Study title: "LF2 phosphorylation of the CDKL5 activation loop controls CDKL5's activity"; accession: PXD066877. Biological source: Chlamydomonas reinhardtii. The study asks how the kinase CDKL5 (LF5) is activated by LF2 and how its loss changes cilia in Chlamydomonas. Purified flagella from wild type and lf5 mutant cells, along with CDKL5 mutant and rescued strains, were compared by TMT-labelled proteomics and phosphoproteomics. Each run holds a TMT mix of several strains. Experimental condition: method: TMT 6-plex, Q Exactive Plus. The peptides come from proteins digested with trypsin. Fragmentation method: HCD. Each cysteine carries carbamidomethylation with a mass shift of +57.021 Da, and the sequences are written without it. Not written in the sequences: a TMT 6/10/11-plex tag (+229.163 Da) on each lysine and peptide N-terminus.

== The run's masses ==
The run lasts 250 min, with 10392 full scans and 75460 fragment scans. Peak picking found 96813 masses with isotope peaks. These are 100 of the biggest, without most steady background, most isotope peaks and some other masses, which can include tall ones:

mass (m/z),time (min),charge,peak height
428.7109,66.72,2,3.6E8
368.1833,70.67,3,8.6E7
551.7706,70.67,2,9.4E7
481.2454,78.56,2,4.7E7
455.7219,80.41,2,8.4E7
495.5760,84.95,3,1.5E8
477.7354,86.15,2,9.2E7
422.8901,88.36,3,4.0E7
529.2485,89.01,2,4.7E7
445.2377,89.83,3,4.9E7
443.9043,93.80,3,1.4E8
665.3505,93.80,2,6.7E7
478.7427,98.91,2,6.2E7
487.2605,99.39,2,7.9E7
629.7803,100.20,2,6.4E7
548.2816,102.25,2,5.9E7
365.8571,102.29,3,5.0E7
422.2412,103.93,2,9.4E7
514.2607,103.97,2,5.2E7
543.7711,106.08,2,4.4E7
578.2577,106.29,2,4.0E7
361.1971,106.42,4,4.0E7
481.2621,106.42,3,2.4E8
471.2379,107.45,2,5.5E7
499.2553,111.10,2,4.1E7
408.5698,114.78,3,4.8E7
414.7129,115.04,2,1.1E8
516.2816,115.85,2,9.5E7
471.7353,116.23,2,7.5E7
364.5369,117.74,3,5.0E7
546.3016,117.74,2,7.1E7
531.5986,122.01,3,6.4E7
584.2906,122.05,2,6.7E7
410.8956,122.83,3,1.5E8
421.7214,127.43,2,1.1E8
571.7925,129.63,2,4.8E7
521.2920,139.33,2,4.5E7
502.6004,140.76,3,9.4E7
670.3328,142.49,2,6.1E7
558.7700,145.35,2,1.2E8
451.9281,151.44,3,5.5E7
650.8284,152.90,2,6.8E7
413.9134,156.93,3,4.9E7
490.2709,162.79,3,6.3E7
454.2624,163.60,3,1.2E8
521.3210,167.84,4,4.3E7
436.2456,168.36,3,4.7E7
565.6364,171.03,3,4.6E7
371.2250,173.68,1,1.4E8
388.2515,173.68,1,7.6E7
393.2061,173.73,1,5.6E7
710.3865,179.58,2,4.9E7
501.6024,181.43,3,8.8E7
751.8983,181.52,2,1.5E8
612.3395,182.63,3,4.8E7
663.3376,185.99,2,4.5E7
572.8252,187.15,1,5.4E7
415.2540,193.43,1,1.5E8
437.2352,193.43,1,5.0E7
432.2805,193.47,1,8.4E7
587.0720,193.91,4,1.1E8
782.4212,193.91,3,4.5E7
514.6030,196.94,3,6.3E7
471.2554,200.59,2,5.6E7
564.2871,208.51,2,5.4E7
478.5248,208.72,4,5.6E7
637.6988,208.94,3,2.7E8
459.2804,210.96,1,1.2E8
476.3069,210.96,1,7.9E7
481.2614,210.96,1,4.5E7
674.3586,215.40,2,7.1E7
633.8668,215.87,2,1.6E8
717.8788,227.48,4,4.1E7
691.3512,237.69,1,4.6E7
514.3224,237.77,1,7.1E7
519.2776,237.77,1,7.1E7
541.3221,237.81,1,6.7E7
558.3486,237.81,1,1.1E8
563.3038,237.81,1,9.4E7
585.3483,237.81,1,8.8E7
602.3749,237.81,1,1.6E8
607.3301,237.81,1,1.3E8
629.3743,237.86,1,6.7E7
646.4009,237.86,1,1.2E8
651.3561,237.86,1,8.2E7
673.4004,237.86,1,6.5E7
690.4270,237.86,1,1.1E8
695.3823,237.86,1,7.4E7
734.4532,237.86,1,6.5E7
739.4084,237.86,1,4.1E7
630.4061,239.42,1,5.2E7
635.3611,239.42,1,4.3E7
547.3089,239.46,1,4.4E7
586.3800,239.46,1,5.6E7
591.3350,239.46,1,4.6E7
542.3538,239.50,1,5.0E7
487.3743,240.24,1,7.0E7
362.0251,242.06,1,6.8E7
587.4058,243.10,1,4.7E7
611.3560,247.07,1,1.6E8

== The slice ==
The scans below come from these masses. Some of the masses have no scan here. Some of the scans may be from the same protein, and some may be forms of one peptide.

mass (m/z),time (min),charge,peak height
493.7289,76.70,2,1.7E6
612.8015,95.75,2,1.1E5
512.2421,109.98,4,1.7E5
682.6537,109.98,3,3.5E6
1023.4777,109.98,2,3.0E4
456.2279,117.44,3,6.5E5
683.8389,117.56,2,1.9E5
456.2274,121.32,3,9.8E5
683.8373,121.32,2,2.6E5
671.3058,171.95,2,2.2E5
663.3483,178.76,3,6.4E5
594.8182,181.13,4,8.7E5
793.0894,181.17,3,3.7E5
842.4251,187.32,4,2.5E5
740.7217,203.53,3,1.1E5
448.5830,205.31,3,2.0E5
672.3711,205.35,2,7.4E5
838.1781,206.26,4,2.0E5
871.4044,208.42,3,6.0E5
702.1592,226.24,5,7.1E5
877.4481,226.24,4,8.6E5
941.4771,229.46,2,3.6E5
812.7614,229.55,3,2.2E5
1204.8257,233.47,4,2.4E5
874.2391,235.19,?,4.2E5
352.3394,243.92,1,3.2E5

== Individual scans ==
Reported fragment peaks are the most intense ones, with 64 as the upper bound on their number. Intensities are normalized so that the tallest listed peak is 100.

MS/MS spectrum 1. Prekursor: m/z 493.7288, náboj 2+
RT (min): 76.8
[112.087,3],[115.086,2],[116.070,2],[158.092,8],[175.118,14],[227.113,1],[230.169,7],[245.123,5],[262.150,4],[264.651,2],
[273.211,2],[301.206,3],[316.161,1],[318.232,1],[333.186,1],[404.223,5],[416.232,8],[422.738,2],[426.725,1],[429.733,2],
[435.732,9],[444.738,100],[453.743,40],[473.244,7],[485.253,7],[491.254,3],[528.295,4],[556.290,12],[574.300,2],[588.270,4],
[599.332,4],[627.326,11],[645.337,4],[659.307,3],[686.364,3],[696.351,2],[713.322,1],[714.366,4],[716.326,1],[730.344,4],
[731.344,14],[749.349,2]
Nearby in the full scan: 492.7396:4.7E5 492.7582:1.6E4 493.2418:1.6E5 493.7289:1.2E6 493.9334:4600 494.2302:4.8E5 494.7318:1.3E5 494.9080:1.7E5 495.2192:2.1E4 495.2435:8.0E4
Putative peptide: ADS[+79.9663]AASR
Posterior probability: 98%
Protein: Uncharacterized protein (CHLRE_07g354850v5, A0A2K3DLM1)
Labelled peaks: immonium R-NH3 = 112.087; y1-NH3 = 158.092; y1 = 175.118; whole tag = 230.169; y2-NH3 = 245.123; y2 = 262.150; a1 = 273.211; b1 = 301.206; y3-NH3 = 316.161; y3 = 333.186; y4 = 404.223; b2 = 416.232; p-H3PO4 2+ = 444.738; y5-H3PO4 = 473.244; b3-H3PO4 = 485.253; b4-H3PO4 = 556.290; y6-H3PO4 = 588.270; b5-H3PO4 = 627.326

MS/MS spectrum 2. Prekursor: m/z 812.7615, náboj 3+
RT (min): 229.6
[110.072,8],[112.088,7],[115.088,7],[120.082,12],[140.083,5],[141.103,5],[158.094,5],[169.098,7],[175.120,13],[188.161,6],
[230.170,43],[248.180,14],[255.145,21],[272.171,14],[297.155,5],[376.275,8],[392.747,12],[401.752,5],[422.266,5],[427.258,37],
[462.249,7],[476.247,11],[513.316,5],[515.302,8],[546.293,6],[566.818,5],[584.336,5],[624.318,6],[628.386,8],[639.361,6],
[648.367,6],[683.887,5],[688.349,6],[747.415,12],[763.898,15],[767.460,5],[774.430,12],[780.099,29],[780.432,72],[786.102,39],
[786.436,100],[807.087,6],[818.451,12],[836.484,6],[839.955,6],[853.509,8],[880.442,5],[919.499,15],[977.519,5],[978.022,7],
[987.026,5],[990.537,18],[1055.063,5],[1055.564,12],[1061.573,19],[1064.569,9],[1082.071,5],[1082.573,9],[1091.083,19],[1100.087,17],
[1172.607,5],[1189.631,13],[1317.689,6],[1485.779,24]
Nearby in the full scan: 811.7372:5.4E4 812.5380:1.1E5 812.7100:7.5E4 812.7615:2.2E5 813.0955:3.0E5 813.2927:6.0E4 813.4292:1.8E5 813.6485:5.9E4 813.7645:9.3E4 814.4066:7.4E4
Putative peptide: PSTLRS[+79.9663]PAQQAATASFAGLPR
Posterior probability: 99%
Protein: Uncharacterized protein (CHLRE_08g375050v5, A8IZF3)
Labelled peaks: immonium R-NH3 = 112.088; immonium F = 120.082; int. PA-CO = 141.103; y1-NH3 = 158.094; int. PA = 169.098; y1 = 175.120; whole tag = 230.170; y2-NH3 = 255.145; y2 = 272.171; int. PAQ = 297.155; b5 2+ = 392.747; b6-H3PO4 2+ = 427.258; b6 2+ = 476.247; y5 = 513.316; b3 = 515.302; b9 2+ = 624.318; b4 = 628.386; b10-H3PO4 2+ = 639.361; b10 2+ = 688.349; y7 = 747.415; b5-NH3 = 767.460; p-H3PO4 3+ = 780.099; p-H3PO4 3+ isotope = 780.432; p-NH3 3+ = 807.087; y8 = 818.451; b15-H3PO4 2+ = 839.955; b6-H3PO4 = 853.509; y9 = 919.499; b18-H3PO4 2+ = 977.519; b18-H3PO4 2+ isotope = 978.022; y10 = 990.537; y11 = 1061.573; y12-NH3 = 1172.607; y12 = 1189.631; y13 = 1317.689; y15 = 1485.779

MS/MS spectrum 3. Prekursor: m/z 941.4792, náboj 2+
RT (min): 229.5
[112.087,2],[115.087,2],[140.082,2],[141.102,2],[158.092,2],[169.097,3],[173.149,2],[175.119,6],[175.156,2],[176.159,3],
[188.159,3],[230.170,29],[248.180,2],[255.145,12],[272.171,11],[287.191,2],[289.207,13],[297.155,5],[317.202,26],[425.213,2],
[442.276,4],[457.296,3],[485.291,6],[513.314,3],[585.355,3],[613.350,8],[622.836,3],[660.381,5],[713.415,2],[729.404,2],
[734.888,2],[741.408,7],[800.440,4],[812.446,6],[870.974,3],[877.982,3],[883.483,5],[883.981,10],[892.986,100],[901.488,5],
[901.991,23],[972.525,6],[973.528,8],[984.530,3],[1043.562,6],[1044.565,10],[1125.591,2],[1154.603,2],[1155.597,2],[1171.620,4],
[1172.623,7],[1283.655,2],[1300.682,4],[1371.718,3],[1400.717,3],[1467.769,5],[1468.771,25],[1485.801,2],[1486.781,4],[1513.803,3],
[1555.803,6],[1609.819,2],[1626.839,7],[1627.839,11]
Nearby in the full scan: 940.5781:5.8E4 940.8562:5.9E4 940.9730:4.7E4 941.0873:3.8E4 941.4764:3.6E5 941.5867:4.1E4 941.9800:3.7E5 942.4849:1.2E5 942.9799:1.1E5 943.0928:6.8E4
Compared with scan 2, the neutral mass is about 554.32 Da lighter. Recurring here: scan 2's y1, y2 and y5.
Putative peptide: SPAQQAATAS[+79.9663]FAGLPR
Posterior probability: 99%
Protein: Uncharacterized protein (CHLRE_08g375050v5, A8IZF3)
Labelled peaks: immonium R-NH3 = 112.087; y1-NH3 = 158.092; y1 = 175.119; whole tag = 230.170; y2-NH3 = 255.145; y2 = 272.171; a1 = 289.207; int. PAQ = 297.155; b1 = 317.202; int. PAQQ = 425.213; y4 = 442.276; a3 = 457.296; b3 = 485.291; y5 = 513.314; a4 = 585.355; b4 = 613.350; y6 = 660.381; a5 = 713.415; y7-H3PO4 = 729.404; b5 = 741.408; y8-H3PO4 = 800.440; b6 = 812.446; b7 = 883.483; y9-H3PO4 = 901.488; y10-H3PO4 = 972.525; b8 = 984.530; y11-H3PO4 = 1043.562; y12-H3PO4 = 1171.620; y15-H3PO4 = 1467.769

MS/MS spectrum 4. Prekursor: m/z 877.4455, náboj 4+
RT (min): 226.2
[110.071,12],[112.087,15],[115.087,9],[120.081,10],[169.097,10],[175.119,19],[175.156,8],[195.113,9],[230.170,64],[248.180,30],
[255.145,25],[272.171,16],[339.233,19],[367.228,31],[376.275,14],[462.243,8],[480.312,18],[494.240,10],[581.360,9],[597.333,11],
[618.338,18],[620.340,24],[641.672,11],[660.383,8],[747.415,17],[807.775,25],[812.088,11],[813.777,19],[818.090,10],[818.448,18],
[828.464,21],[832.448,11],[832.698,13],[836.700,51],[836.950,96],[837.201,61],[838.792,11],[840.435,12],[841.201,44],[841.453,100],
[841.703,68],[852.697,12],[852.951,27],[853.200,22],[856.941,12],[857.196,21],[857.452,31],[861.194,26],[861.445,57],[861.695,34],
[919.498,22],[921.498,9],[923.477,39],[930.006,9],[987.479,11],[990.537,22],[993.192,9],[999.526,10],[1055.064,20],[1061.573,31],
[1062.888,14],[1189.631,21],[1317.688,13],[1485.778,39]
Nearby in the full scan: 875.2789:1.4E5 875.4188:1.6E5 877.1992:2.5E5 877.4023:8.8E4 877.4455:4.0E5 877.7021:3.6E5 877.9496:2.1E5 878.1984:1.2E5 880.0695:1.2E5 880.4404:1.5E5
Putative peptide: HLTGSM[+15.9949]DVGRPSTLRS[+79.9663]PAQQAATASFAGLPR at M+1
Posterior probability: 55%
Not ruled out: HLTGSM[+15.9949]DVGRPST[+79.9663]LRSPAQQAATASFAGLPR at M+1 (prob. 20%); HLTGSM[+15.9949]DVGRPS[+79.9663]TLRSPAQQAATASFAGLPR at M+1 (prob. 20%)
Protein: Uncharacterized protein (CHLRE_08g375050v5, A8IZF3)
Labelled peaks (best match): immonium H = 110.071; immonium R-NH3 = 112.087; immonium F = 120.081; y1 = 175.119; whole tag = 230.170; y2-NH3 = 255.145; y2 = 272.171; a1 = 339.233; b1 = 367.228; b2 = 480.312; b7 2+ = 494.240; b3 = 581.360; y6 = 660.383; y7 = 747.415; y8 = 818.448; y24 3+ = 840.435; p-H3PO4 4+ = 852.697; p-H3PO4 4+ isotope = 852.951; p-H3PO4 4+ 2nd isotope = 853.200; p-CH4SO 4+ = 861.194; p-CH4SO 4+ isotope = 861.445; p-CH4SO 4+ 2nd isotope = 861.695; y9 = 919.498; b7-CH4SO = 923.477; b7 = 987.479; y10 = 990.537; y21-H3PO4 2+ = 1055.064; y11 = 1061.573; y12 = 1189.631; y13 = 1317.688; y15 = 1485.778

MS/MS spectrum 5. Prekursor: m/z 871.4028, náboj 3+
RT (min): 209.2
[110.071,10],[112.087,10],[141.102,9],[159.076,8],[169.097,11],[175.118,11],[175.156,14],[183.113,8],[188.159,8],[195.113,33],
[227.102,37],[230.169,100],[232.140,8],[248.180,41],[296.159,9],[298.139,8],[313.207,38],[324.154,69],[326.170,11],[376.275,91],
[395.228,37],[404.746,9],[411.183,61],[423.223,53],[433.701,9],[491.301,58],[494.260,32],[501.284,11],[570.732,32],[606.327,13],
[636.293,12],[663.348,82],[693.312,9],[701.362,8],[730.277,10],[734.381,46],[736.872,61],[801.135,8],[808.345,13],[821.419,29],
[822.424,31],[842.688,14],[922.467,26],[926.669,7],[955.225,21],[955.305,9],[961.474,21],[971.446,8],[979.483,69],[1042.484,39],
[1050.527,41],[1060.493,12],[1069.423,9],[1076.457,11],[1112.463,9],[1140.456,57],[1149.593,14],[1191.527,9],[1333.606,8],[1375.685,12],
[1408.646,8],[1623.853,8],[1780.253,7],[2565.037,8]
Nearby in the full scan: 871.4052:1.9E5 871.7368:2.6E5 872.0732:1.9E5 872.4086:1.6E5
Putative peptide: T[+79.9663]PQGDM[+15.9949]NAPPEVAGTSAGDDK
Posterior probability: 99%
Protein: non-specific serine/threonine protein kinase (CHLRE_05g232750v5, Q6UPR2)
Labelled peaks: int. AP-CO = 141.102; int. GT = 159.076; int. AP = 169.097; int. PP = 195.113; int. PE = 227.102; whole tag = 230.169; int. PPE = 324.154; int. PEV = 326.170; y1 = 376.275; b1 = 411.183; int. PPEV = 423.223; y2 = 491.301; int. PPEVA = 494.260; y3 = 606.327; b3 = 636.293; y4 = 663.348; b4 = 693.312; y5 = 734.381; y13 2+ = 736.872; b5 = 808.345; y6 = 821.419; y7 = 922.467; y8-H2O = 961.474; b7-H3PO4 = 971.446; y8 = 979.483; b8-H3PO4 = 1042.484; y9 = 1050.527; b7 = 1069.423; b8-CH4SO = 1076.457; a8 = 1112.463; b8 = 1140.456; y10 = 1149.593; y12 = 1375.685

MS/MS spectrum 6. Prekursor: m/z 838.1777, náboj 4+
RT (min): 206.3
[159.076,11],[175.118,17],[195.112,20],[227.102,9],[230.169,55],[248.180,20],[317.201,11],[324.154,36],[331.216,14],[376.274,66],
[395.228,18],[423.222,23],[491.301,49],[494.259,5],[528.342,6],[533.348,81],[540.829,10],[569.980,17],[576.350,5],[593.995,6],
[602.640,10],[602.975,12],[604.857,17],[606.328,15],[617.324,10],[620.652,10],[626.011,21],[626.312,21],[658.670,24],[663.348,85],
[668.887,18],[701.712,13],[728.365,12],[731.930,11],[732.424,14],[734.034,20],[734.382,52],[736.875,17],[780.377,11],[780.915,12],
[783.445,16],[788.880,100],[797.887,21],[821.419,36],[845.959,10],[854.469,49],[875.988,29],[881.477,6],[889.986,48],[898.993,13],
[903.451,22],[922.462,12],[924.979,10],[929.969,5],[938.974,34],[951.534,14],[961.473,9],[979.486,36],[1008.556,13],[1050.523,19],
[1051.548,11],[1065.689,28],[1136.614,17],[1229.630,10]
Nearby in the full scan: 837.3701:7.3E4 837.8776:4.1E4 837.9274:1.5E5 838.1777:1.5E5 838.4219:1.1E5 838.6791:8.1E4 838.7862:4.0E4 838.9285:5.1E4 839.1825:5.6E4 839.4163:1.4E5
Putative peptide: AARPKT[+79.9663]PQGDMNAPPEVAGTSAGDDK at M+1
Posterior probability: 99%
Protein: non-specific serine/threonine protein kinase (CHLRE_05g232750v5, Q6UPR2)
Labelled peaks: int. GT = 159.076; int. PP = 195.112; int. PE = 227.102; whole tag = 230.169; int. PPE = 324.154; y1 = 376.274; int. PPEV = 423.222; y2 = 491.301; int. PPEVA = 494.259; b3 = 528.342; b6-H3PO4 2+ = 533.348; b12 3+ = 602.640; b12 3+ isotope = 602.975; y3 = 606.328; b14 3+ = 658.670; y4 = 663.348; y13-NH3 2+ = 728.365; b10-H3PO4 2+ = 731.930; b16 3+ = 734.034; y5 = 734.382; y13 2+ = 736.875; b10 2+ = 780.915; y6 = 821.419; b12-H3PO4 2+ = 854.469; b13-H3PO4 2+ = 889.986; b12 2+ = 903.451; y7 = 922.462; b13-H2O 2+ = 929.969; b13 2+ = 938.974; y8-H2O = 961.473; y8 = 979.486; y9 = 1050.523; b6-H3PO4 = 1065.689; b18-H3PO4 2+ = 1136.614

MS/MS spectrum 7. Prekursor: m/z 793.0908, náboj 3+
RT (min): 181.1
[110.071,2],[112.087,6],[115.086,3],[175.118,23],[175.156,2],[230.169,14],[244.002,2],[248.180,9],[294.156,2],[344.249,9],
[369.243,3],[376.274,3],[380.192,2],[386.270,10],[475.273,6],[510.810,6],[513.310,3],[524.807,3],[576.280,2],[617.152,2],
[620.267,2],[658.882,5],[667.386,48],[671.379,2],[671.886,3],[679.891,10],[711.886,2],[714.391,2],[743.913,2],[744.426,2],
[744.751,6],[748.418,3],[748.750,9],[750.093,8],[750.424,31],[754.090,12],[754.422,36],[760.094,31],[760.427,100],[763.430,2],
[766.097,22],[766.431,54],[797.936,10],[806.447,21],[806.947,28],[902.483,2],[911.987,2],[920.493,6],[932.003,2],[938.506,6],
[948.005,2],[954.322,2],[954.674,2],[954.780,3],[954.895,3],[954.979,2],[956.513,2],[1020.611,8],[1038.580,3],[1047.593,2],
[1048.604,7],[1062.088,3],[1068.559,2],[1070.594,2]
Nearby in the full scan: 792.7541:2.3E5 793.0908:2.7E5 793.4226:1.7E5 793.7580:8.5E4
Putative peptide: RAPSPGPGVPGRPSS[+79.9663]PGPGAIR at M+1
Posterior probability: 80%
Not ruled out: RAPSPGPGVPGRPS[+79.9663]SPGPGAIR at M+1 (prob. 10%)
Protein: Uncharacterized protein (CHLRE_07g354850v5, A0A2K3DLM1)
Labelled peaks (best match): immonium R-NH3 = 112.087; y1 = 175.118; whole tag = 230.169; int. PGPGA = 380.192; b1 = 386.270; b8 2+ = 475.273; y5 = 513.310; b9 2+ = 524.807; y7 = 667.386; b12-NH3 2+ = 671.379; b12-NH3 2+ isotope = 671.886; b12 2+ = 679.891; p-H3PO4 3+ = 760.094; p-H3PO4 3+ isotope = 760.427; b15-H3PO4 2+ = 806.447; b15-H3PO4 2+ isotope = 806.947; y10-H3PO4 = 920.493; b18-H3PO4 2+ = 932.003; a9 = 1020.611; b9 = 1048.604

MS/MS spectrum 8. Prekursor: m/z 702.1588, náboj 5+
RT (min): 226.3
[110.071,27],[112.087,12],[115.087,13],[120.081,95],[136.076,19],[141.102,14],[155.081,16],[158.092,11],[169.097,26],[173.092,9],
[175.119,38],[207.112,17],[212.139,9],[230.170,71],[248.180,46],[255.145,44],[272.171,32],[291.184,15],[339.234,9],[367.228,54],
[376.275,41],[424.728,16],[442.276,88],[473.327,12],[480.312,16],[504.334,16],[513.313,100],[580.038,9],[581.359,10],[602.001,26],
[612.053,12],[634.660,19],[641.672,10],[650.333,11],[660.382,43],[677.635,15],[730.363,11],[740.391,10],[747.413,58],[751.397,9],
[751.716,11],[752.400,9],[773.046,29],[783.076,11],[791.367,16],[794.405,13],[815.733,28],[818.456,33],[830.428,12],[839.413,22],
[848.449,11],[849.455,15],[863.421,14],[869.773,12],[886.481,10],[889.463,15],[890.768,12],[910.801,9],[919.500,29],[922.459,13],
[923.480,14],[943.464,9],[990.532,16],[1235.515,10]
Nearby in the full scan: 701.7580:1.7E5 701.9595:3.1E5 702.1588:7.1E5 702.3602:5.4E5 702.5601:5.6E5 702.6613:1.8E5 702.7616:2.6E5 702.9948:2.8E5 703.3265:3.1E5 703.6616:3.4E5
Putative peptide: HLTGSM[+15.9949]DVGRPSTLRS[+79.9663]PAQQAATASFAGLPR at M+1
Posterior probability: 60%
Not ruled out: HLTGS[+79.9663]M[+15.9949]DVGRPSTLRSPAQQAATASFAGLPR at M+1 (prob. 15%); HLTGSM[+15.9949]DVGRPS[+79.9663]TLRSPAQQAATASFAGLPR at M+1 (prob. 10%); HLTGSM[+15.9949]DVGRPST[+79.9663]LRSPAQQAATASFAGLPR at M+1 (prob. 5%)
Protein: Uncharacterized protein (CHLRE_08g375050v5, A8IZF3)
Labelled peaks (best match): immonium H = 110.071; immonium R-NH3 = 112.087; immonium F = 120.081; int. PA-CO = 141.102; int. AT-H2O = 155.081; y1-NH3 = 158.092; int. PA = 169.097; int. AT = 173.092; y1 = 175.119; whole tag = 230.170; y2-NH3 = 255.145; y2 = 272.171; b3 2+ = 291.184; a1 = 339.234; b1 = 367.228; y4 = 442.276; b2 = 480.312; y5 = 513.313; b3 = 581.359; b10 2+ = 650.333; y6 = 660.382; b18 3+ = 730.363; y7 = 747.413; b19 3+ = 773.046; b20 3+ = 815.733; y8 = 818.456; b21 3+ = 839.413; y9 = 919.500; b7-CH4SO = 923.480; y10 = 990.532

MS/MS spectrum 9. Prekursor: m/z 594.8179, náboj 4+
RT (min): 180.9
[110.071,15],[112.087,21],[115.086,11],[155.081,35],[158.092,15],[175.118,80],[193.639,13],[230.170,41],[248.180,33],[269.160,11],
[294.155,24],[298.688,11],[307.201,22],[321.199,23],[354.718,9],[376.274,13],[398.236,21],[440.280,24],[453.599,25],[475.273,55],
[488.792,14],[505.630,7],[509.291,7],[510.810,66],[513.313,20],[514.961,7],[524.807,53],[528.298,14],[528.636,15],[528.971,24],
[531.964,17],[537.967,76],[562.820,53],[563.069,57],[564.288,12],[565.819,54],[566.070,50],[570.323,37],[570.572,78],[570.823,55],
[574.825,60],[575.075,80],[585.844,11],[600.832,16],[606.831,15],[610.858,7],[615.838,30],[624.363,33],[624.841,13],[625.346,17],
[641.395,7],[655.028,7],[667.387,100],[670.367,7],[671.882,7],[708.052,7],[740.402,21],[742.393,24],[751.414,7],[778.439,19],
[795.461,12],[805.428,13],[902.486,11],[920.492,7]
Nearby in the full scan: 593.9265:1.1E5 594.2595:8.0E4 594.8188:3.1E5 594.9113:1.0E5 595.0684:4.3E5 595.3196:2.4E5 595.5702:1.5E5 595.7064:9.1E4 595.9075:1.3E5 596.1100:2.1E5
Putative peptide: RAPSPGPGVPGRPSS[+79.9663]PGPGAIR
Posterior probability: 80%
Not ruled out: RAPSPGPGVPGRPS[+79.9663]SPGPGAIR (prob. 10%)
Protein: Uncharacterized protein (CHLRE_07g354850v5, A0A2K3DLM1)
Labelled peaks (best match): immonium R-NH3 = 112.087; y1-NH3 = 158.092; y1 = 175.118; b1 2+ = 193.639; whole tag = 230.170; b4 2+ = 321.199; b6 2+ = 398.236; b2-NH3 = 440.280; b12 3+ = 453.599; b8 2+ = 475.273; y5 = 513.313; b14 3+ = 514.961; b9 2+ = 524.807; p-H3PO4 4+ = 570.323; p-H3PO4 4+ isotope = 570.572; p-H3PO4 4+ 2nd isotope = 570.823; y13-H3PO4 2+ = 615.838; b4-NH3 = 624.363; b4 = 641.395; y7 = 667.387; b6-NH3 = 778.439; b6 = 795.461; y10-H3PO4 = 920.492

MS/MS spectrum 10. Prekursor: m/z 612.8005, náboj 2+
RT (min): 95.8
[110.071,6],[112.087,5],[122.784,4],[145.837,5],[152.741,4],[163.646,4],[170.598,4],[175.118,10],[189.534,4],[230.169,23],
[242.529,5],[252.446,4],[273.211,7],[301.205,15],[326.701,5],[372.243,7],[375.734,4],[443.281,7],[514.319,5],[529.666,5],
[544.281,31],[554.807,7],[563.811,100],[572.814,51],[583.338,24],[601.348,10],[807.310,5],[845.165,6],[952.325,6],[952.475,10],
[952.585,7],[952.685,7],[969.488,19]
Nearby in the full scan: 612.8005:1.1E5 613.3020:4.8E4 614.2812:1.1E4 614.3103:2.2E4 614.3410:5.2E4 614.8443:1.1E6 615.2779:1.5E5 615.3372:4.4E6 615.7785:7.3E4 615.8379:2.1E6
Putative peptide: AAAAS[+79.9663]PQGSR
Posterior probability: 95%
Protein: DUF4042 domain-containing protein (CHLRE_03g166600v5, A0A2K3DWR4)
Labelled peaks: immonium R-NH3 = 112.087; y1 = 175.118; whole tag = 230.169; a1 = 273.211; b1 = 301.205; b2 = 372.243; b3 = 443.281; b4 = 514.319; y5 = 544.281; p-H3PO4 2+ = 563.811; b5-H3PO4 = 583.338

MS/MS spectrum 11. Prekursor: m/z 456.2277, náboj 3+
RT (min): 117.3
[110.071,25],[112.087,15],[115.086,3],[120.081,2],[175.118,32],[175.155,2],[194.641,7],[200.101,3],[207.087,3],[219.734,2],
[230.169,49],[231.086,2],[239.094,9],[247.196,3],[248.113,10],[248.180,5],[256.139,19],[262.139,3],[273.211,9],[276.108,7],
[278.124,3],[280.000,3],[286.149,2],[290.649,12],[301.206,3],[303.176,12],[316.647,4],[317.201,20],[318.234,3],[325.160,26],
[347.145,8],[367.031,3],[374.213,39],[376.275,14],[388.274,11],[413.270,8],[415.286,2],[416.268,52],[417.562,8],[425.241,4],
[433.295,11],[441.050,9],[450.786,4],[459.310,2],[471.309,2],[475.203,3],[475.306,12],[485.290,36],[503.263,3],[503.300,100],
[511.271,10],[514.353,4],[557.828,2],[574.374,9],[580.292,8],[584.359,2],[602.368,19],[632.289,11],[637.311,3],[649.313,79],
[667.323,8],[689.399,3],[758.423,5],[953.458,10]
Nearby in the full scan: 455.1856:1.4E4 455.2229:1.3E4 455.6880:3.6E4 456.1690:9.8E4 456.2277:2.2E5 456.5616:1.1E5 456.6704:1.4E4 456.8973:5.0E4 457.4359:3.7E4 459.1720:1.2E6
Putative peptide: SVSVSS[+79.9663]HAQR
Posterior probability: 99%
Protein: Uncharacterized protein (CHLRE_07g354850v5, A0A2K3DLM1)
Labelled peaks: immonium H = 110.071; immonium R-NH3 = 112.087; y1 = 175.118; int. AQ = 200.101; whole tag = 230.169; y4 2+ = 256.139; y2-NH3 = 286.149; y5-H3PO4 2+ = 290.649; y2 = 303.176; b1 = 317.201; y3 = 374.213; a2 = 388.274; b2 = 416.268; a3 = 475.306; b3-H2O = 485.290; b3 = 503.300; y4 = 511.271; a4 = 574.374; y5-H3PO4 = 580.292; b4-H2O = 584.359; b4 = 602.368; y6-H3PO4 = 667.323; b5 = 689.399; b6-H3PO4 = 758.423

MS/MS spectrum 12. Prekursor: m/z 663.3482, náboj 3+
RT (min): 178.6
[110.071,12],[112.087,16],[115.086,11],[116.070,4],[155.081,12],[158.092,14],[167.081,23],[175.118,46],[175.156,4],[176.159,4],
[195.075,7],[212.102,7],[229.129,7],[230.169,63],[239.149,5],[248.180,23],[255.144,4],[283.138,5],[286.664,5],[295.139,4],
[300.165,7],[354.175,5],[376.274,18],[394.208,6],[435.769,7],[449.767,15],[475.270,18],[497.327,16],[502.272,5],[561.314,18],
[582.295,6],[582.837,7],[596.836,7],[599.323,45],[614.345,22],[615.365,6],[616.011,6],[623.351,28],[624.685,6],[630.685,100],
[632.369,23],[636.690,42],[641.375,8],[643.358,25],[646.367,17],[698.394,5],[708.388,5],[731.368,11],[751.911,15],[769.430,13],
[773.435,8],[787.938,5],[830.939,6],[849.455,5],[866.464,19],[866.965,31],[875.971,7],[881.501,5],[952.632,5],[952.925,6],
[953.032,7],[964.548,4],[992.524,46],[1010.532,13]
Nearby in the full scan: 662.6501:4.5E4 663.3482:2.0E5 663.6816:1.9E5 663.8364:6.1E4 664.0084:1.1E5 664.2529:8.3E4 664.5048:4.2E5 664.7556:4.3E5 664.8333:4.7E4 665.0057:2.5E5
Putative peptide: SGTPAVRPGS[+79.9663]AVPGGAAAR
Posterior probability: 99%
Protein: Uncharacterized protein (CHLRE_07g354850v5, A0A2K3DLM1)
Labelled peaks: immonium R-NH3 = 112.087; int. PG = 155.081; y1-NH3 = 158.092; y1 = 175.118; int. PGG = 212.102; y2-NH3 = 229.129; whole tag = 230.169; int. PGGA = 283.138; y7 2+ = 300.165; int. PGGAA = 354.175; b7 2+ = 449.767; b3 = 475.270; y6 = 502.272; b10-H3PO4 2+ = 561.314; y7-NH3 = 582.295; b11-H3PO4 2+ = 596.836; y7 = 599.323; a5 = 615.365; p-H3PO4 3+ = 630.685; b5 = 643.358; b12-H3PO4 2+ = 646.367; y8 = 698.394; y16-H3PO4 2+ = 708.388; b15-H3PO4 2+ = 751.911; y9 = 769.430; b7-NH3 = 881.501; y12-H3PO4 = 992.524

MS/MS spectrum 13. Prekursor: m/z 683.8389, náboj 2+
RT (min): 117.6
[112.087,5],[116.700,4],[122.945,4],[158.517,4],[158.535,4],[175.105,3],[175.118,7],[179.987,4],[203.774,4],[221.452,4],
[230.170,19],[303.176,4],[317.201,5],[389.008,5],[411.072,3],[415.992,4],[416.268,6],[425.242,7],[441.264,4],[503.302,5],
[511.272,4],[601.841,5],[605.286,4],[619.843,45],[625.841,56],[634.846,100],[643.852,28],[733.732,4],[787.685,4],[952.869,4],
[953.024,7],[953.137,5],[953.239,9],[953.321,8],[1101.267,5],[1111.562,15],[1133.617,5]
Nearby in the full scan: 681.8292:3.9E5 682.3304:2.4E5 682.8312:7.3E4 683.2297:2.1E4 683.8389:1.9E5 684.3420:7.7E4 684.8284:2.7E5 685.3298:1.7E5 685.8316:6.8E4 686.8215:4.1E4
Same neutral mass as scan 11, at another charge and at about the same time. A modification may sit on another residue here, which would move the fragments between the two sites. The peaks in common include scan 11's b1, b2, b3, y1, y2 and y4.
Putative peptide: SVSVS[+79.9663]SHAQR
Posterior probability: 55%
Not ruled out: SVSVSS[+79.9663]HAQR (prob. 40%)
Protein: Uncharacterized protein (CHLRE_07g354850v5, A0A2K3DLM1)
Labelled peaks (best match): immonium R-NH3 = 112.087; y1 = 175.118; whole tag = 230.170; y2 = 303.176; b1 = 317.201; b2 = 416.268; b3 = 503.302; y4 = 511.272; p-H3PO4 2+ = 634.846

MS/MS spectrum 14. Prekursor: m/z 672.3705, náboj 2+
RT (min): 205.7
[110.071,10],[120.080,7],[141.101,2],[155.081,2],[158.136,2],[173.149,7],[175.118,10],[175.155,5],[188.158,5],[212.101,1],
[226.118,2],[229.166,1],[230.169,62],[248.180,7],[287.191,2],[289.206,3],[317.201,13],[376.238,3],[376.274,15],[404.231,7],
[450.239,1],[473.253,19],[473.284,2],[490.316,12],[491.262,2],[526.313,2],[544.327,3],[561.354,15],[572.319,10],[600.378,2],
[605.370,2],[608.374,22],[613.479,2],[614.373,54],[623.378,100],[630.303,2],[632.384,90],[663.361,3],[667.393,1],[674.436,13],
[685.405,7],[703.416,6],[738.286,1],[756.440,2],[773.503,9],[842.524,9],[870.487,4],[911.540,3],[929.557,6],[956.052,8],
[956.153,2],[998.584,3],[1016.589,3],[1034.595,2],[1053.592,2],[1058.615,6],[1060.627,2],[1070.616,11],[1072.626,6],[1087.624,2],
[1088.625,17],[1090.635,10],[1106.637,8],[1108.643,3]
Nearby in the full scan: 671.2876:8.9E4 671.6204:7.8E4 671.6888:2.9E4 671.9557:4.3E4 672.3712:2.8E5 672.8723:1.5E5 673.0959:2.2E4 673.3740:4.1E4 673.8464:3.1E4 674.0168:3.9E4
Putative peptide: SSS[+79.9663]VLANK
Posterior probability: 99%
Protein: Uncharacterized protein (CHLRE_07g354850v5, A0A2K3DLM1)
Labelled peaks: whole tag = 230.169; a1 = 289.206; b1 = 317.201; a2 = 376.238; y1 = 376.274; b2 = 404.231; b3-H3PO4 = 473.253; y2 = 490.316; y3-NH3 = 544.327; y3 = 561.354; b4-H3PO4 = 572.319; p-H3PO4 2+ = 623.378; p-H2O 2+ = 663.361; y4 = 674.436; b5-H3PO4 = 685.405; b6-H3PO4 = 756.440; y5 = 773.503; y6-H3PO4 = 842.524; b7-H3PO4 = 870.487; y7-H3PO4 = 929.557

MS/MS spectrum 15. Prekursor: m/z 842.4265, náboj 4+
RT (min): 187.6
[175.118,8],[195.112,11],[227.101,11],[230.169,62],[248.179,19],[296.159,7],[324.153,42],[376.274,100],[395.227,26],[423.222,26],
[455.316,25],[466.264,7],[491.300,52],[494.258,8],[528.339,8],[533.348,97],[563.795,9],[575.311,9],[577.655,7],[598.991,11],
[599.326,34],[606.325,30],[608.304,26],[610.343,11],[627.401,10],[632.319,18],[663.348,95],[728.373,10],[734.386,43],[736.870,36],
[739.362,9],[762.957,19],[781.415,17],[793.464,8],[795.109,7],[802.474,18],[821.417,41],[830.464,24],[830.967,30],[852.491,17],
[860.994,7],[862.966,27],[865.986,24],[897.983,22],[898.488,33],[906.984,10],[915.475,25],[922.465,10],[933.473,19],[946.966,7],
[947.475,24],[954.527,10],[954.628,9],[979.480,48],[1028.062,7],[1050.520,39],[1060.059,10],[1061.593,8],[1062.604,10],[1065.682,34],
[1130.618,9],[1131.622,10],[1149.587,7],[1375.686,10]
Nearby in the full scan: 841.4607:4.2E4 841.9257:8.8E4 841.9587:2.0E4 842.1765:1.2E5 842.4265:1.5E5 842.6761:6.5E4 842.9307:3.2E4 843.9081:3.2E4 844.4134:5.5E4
Putative peptide: AARPKT[+79.9663]PQGDM[+15.9949]NAPPEVAGTSAGDDK at M+2
Posterior probability: 60%
Not ruled out: AARPKT[+79.9663]PQ[+0.9840]GDM[+15.9949]NAPPEVAGTSAGDDK at M+1 (prob. 25%); AARPKT[+79.9663]PQGDM[+15.9949]N[+0.9840]APPEVAGTSAGDDK at M+1 (prob. 15%)
Protein: non-specific serine/threonine protein kinase (CHLRE_05g232750v5, Q6UPR2)
Labelled peaks (best match): int. PP = 195.112; int. PE = 227.101; whole tag = 230.169; int. PPE = 324.153; y1 = 376.274; int. PPEV = 423.222; int. PK = 455.316; y2 = 491.300; int. PPEVA = 494.258; b3 = 528.339; b6-H3PO4 2+ = 533.348; y3 = 606.325; y4 = 663.348; y5 = 734.386; y13 2+ = 736.870; b16 3+ = 739.362; y6 = 821.417; b13-H3PO4 2+ = 897.983; b13-H3PO4 2+ isotope = 898.488; y7 = 922.465; b13 2+ = 946.966; b13 2+ isotope = 947.475; y8 = 979.480; y9 = 1050.520; b6-H3PO4 = 1065.682; y10 = 1149.587; y12 = 1375.686

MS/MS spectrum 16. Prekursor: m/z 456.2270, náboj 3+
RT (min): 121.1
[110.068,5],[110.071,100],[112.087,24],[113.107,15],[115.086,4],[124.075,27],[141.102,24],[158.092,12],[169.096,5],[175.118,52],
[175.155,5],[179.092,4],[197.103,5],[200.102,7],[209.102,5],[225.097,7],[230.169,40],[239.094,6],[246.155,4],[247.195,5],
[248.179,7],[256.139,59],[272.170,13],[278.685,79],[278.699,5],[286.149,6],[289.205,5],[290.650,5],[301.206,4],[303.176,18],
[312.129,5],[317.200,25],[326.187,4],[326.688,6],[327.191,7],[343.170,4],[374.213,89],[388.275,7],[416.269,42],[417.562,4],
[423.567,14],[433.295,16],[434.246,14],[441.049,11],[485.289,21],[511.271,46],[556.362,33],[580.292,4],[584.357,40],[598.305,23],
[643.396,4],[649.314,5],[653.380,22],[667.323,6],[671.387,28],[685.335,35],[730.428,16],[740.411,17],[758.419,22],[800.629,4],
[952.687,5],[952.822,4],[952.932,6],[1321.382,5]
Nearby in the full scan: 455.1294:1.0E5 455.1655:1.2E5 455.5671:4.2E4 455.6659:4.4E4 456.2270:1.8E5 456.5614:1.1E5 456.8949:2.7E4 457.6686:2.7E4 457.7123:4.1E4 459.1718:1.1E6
Same precursor as scan 11, but 4 min later. A modification may sit on another residue here, which would move the fragments between the two sites. Recurring here: scan 11's b1, b2, y1, y2, y3, y4 and y4 2+.
Putative peptide: SVS[+79.9663]VSSHAQR
Posterior probability: 99%
Protein: Uncharacterized protein (CHLRE_07g354850v5, A0A2K3DLM1)
Labelled peaks: immonium H = 110.071; immonium R-NH3 = 112.087; y1-NH3 = 158.092; y1 = 175.118; int. SH-CO = 197.103; int. AQ = 200.102; int. HA = 209.102; int. SH = 225.097; whole tag = 230.169; y4 2+ = 256.139; y2-NH3 = 286.149; a1 = 289.205; y5-H2O 2+ = 290.650; y2 = 303.176; int. SSH = 312.129; b1 = 317.200; y6 2+ = 343.170; y3 = 374.213; a2 = 388.275; b2 = 416.269; p-H3PO4 3+ = 423.567; b3-H3PO4 = 485.289; y4 = 511.271; y5-H2O = 580.292; b4-H3PO4 = 584.357; y5 = 598.305; y6-H2O = 667.323; b5-H3PO4 = 671.387; y6 = 685.335; b6-H3PO4 = 758.419

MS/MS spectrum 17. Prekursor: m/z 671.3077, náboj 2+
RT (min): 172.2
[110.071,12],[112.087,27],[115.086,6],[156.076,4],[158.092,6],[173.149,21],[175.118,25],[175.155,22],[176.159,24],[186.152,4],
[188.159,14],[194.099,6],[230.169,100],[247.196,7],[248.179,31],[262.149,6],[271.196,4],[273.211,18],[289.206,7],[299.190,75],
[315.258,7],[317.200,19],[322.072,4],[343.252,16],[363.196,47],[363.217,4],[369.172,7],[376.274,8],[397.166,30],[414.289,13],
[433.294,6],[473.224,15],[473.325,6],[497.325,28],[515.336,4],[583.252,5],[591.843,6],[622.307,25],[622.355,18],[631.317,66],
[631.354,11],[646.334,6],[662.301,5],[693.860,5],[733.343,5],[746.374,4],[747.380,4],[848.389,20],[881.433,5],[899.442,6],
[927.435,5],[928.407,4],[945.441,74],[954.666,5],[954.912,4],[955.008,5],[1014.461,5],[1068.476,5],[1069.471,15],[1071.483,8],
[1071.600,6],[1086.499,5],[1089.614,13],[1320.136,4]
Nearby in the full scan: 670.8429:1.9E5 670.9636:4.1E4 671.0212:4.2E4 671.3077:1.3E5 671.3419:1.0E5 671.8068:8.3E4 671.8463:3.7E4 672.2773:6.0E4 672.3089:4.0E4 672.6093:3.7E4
Putative peptide: S[+79.9663]PPAAMDTSR
Posterior probability: 99%
Protein: Kinesin motor domain-containing protein (CHLRE_13g586500v5, A0A2K3D0S0)
Labelled peaks: immonium R-NH3 = 112.087; y1-NH3 = 158.092; y1 = 175.118; whole tag = 230.169; y2 = 262.149; y3 = 363.196; a1 = 369.172; b1 = 397.166; y9 2+ = 473.224; int. PPAAMD = 583.252; b5 = 733.343; y8 = 848.389; b7-H3PO4 = 881.433; y9-H2O = 927.435; y9-NH3 = 928.407; y9 = 945.441

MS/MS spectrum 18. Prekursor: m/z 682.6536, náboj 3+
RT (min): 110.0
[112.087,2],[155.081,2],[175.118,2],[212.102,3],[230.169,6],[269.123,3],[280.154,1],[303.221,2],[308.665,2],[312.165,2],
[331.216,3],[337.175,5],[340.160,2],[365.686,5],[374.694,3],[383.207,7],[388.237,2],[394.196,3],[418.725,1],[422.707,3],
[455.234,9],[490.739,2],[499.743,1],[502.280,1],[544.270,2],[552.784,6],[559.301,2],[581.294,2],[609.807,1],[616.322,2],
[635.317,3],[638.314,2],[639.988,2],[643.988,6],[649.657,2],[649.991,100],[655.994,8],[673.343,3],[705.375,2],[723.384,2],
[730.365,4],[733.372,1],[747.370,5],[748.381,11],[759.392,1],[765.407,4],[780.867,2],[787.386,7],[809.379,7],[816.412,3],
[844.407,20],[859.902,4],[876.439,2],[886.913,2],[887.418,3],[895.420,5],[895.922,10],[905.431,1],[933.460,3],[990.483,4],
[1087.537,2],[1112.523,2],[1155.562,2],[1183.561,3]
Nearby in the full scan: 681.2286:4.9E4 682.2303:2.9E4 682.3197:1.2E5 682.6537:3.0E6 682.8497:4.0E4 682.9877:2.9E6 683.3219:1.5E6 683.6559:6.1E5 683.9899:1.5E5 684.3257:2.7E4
Putative peptide: TGGGGGGGGGPGGGAPGRPNS[+79.9663]R
Posterior probability: 99%
Protein: Kinesin motor domain-containing protein (CHLRE_13g586500v5, A0A2K3D0S0)
Labelled peaks: immonium R-NH3 = 112.087; int. GP = 155.081; y1 = 175.118; int. PN = 212.102; whole tag = 230.169; int. GGGP = 269.123; a1 = 303.221; b1 = 331.216; int. PGGGA = 340.160; y7-H3PO4 2+ = 383.207; b2 = 388.237; y8-H3PO4 2+ = 418.725; y4-H3PO4 = 455.234; b4 = 502.280; y12-H3PO4 2+ = 552.784; b5 = 559.301; y13-H3PO4 2+ = 581.294; y14-H3PO4 2+ = 609.807; b6 = 616.322; y15-H3PO4 2+ = 638.314; p-H3PO4 3+ = 649.991; b7 = 673.343; b8 = 730.365; b18 2+ = 747.370; a9 = 759.392; y7-H3PO4 = 765.407; y20-H3PO4 2+ = 780.867; b9 = 787.386; y21-H3PO4 2+ = 809.379; a10 = 816.412; b10 = 844.407; b14 = 1112.523; a15 = 1155.562; b15 = 1183.561

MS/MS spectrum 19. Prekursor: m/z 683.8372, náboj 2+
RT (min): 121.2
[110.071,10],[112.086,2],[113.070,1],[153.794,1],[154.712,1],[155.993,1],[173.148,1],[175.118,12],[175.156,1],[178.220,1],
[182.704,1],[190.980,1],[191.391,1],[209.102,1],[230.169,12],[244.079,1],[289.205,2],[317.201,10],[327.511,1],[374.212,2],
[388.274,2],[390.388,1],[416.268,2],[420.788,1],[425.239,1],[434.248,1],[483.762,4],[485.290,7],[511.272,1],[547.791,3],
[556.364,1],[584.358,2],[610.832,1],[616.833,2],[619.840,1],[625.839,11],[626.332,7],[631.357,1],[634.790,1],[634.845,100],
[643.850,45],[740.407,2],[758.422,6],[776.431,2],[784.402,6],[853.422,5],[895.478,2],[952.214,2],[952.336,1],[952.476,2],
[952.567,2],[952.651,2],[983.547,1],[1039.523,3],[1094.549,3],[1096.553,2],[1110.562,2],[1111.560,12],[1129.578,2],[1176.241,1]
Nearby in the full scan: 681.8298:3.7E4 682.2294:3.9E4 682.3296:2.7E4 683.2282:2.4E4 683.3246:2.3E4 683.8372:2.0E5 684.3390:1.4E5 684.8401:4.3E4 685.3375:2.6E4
Same neutral mass as scan 16, in a different charge state and at about the same time. Shared peaks include that scan's b1, b2, y1, y3 and y4.
Putative peptide: SVS[+79.9663]VSSHAQR
Posterior probability: 98%
Protein: Uncharacterized protein (CHLRE_07g354850v5, A0A2K3DLM1)
Labelled peaks: immonium H = 110.071; immonium R-NH3 = 112.086; y1 = 175.118; int. HA = 209.102; whole tag = 230.169; a1 = 289.205; b1 = 317.201; y3 = 374.212; a2 = 388.274; b2 = 416.268; b8-H3PO4 2+ = 483.762; b3-H3PO4 = 485.290; y4 = 511.272; b9-H3PO4 2+ = 547.791; b4-H3PO4 = 584.358; p-H3PO4 2+ = 634.845; b6-H3PO4 = 758.422; y7 = 784.402; y8-H3PO4 = 853.422; b7-H3PO4 = 895.478

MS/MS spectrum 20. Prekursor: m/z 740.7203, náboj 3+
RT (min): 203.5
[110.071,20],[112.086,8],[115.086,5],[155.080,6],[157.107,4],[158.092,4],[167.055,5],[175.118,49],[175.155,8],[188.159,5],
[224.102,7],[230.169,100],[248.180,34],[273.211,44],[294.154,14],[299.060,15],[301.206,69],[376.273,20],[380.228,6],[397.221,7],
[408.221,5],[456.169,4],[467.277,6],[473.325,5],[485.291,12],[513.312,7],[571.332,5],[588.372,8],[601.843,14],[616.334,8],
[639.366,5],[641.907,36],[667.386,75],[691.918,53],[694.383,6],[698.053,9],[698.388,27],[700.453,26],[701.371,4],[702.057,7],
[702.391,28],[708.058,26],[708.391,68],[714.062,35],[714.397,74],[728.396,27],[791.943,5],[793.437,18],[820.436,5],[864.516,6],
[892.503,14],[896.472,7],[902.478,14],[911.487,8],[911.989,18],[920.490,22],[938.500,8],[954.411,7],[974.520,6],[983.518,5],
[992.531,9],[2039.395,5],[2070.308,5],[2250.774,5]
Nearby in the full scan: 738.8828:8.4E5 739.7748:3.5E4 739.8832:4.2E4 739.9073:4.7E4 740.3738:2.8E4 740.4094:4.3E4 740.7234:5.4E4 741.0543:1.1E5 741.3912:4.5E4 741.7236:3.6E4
Putative peptide: APSPGPGVPGRPSS[+79.9663]PGPGAIR
Posterior probability: 80%
Not ruled out: APSPGPGVPGRPS[+79.9663]SPGPGAIR (prob. 10%)
Protein: Uncharacterized protein (CHLRE_07g354850v5, A0A2K3DLM1)
Labelled peaks (best match): immonium R-NH3 = 112.086; y1-H2O = 157.107; y1-NH3 = 158.092; y1 = 175.118; whole tag = 230.169; a1 = 273.211; b1 = 301.206; int. PGPGV = 408.221; b3-H2O = 467.277; b3 = 485.291; y5 = 513.312; b11 2+ = 601.843; b5 = 639.366; y7 = 667.386; p-H3PO4 3+ = 708.058; b14-H3PO4 2+ = 728.396; b7 = 793.437; b8 = 892.503; y20-H3PO4 2+ = 911.487; y10-H3PO4 = 920.490; b20-H3PO4 2+ = 974.520

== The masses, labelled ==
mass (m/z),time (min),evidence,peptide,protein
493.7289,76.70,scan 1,ADS[+79.9663]AASR,Uncharacterized protein (A0A2K3DLM1)
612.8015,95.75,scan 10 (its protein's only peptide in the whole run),AAAAS[+79.9663]PQGSR,DUF4042 domain-containing protein (A0A2K3DWR4) (rests on one peptide)
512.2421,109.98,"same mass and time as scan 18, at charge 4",TGGGGGGGGGPGGGAPGRPNS[+79.9663]R,Kinesin motor domain-containing protein (A0A2K3D0S0)
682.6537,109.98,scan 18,TGGGGGGGGGPGGGAPGRPNS[+79.9663]R,Kinesin motor domain-containing protein (A0A2K3D0S0)
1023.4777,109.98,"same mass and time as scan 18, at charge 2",TGGGGGGGGGPGGGAPGRPNS[+79.9663]R,Kinesin motor domain-containing protein (A0A2K3D0S0)
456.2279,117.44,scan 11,SVSVSS[+79.9663]HAQR,Uncharacterized protein (A0A2K3DLM1)
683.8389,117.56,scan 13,SVSVS[+79.9663]SHAQR (site uncertain),Uncharacterized protein (A0A2K3DLM1)
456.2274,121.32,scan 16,SVS[+79.9663]VSSHAQR,Uncharacterized protein (A0A2K3DLM1)
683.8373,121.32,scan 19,SVS[+79.9663]VSSHAQR,Uncharacterized protein (A0A2K3DLM1)
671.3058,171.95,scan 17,S[+79.9663]PPAAMDTSR,Kinesin motor domain-containing protein (A0A2K3D0S0)
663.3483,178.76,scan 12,SGTPAVRPGS[+79.9663]AVPGGAAAR,Uncharacterized protein (A0A2K3DLM1)
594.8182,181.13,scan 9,RAPSPGPGVPGRPSS[+79.9663]PGPGAIR (site uncertain),Uncharacterized protein (A0A2K3DLM1)
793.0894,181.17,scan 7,RAPSPGPGVPGRPSS[+79.9663]PGPGAIR at M+1 (site uncertain),Uncharacterized protein (A0A2K3DLM1)
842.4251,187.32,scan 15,AARPKT[+79.9663]PQGDM[+15.9949]NAPPEVAGTSAGDDK at M+2 (uncertain),non-specific serine/threonine protein kinase (Q6UPR2)
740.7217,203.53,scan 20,APSPGPGVPGRPSS[+79.9663]PGPGAIR (site uncertain),Uncharacterized protein (A0A2K3DLM1)
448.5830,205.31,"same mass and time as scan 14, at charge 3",SSS[+79.9663]VLANK,Uncharacterized protein (A0A2K3DLM1)
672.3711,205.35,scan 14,SSS[+79.9663]VLANK,Uncharacterized protein (A0A2K3DLM1)
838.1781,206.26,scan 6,AARPKT[+79.9663]PQGDMNAPPEVAGTSAGDDK at M+1,non-specific serine/threonine protein kinase (Q6UPR2)
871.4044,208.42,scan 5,T[+79.9663]PQGDM[+15.9949]NAPPEVAGTSAGDDK,non-specific serine/threonine protein kinase (Q6UPR2)
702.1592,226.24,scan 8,HLTGSM[+15.9949]DVGRPSTLRS[+79.9663]PAQQAATASFAGLPR at M+1 (site uncertain),Uncharacterized protein (A8IZF3)
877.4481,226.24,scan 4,HLTGSM[+15.9949]DVGRPSTLRS[+79.9663]PAQQAATASFAGLPR at M+1 (site uncertain),Uncharacterized protein (A8IZF3)
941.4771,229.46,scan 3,SPAQQAATAS[+79.9663]FAGLPR,Uncharacterized protein (A8IZF3)
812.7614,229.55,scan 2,PSTLRS[+79.9663]PAQQAATASFAGLPR,Uncharacterized protein (A8IZF3)
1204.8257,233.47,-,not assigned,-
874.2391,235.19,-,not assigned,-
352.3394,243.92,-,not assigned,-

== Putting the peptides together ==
- Scans 1, 7, 9, 11, 12, 13, 14, 16, 19 and 20: 6 peptides of Uncharacterized protein (CHLRE_07g354850v5, A0A2K3DLM1). These scans cover residues 12-21, 389-396, 404-444 and 1064-1070 of its 1405 residues.
- Scans 2, 3, 4 and 8: 3 peptides of Uncharacterized protein (CHLRE_08g375050v5, A8IZF3). These scans cover residues 256-286 of its 287 residues.
- Scans 5, 6 and 15: 2 peptides of non-specific serine/threonine protein kinase (CHLRE_05g232750v5, Q6UPR2). These scans cover residues 295-320 of its 525 residues.
- Scans 17 and 18: 2 peptides of Kinesin motor domain-containing protein (CHLRE_13g586500v5, A0A2K3D0S0). These scans cover residues 623-644 and 832-841 of its 1201 residues.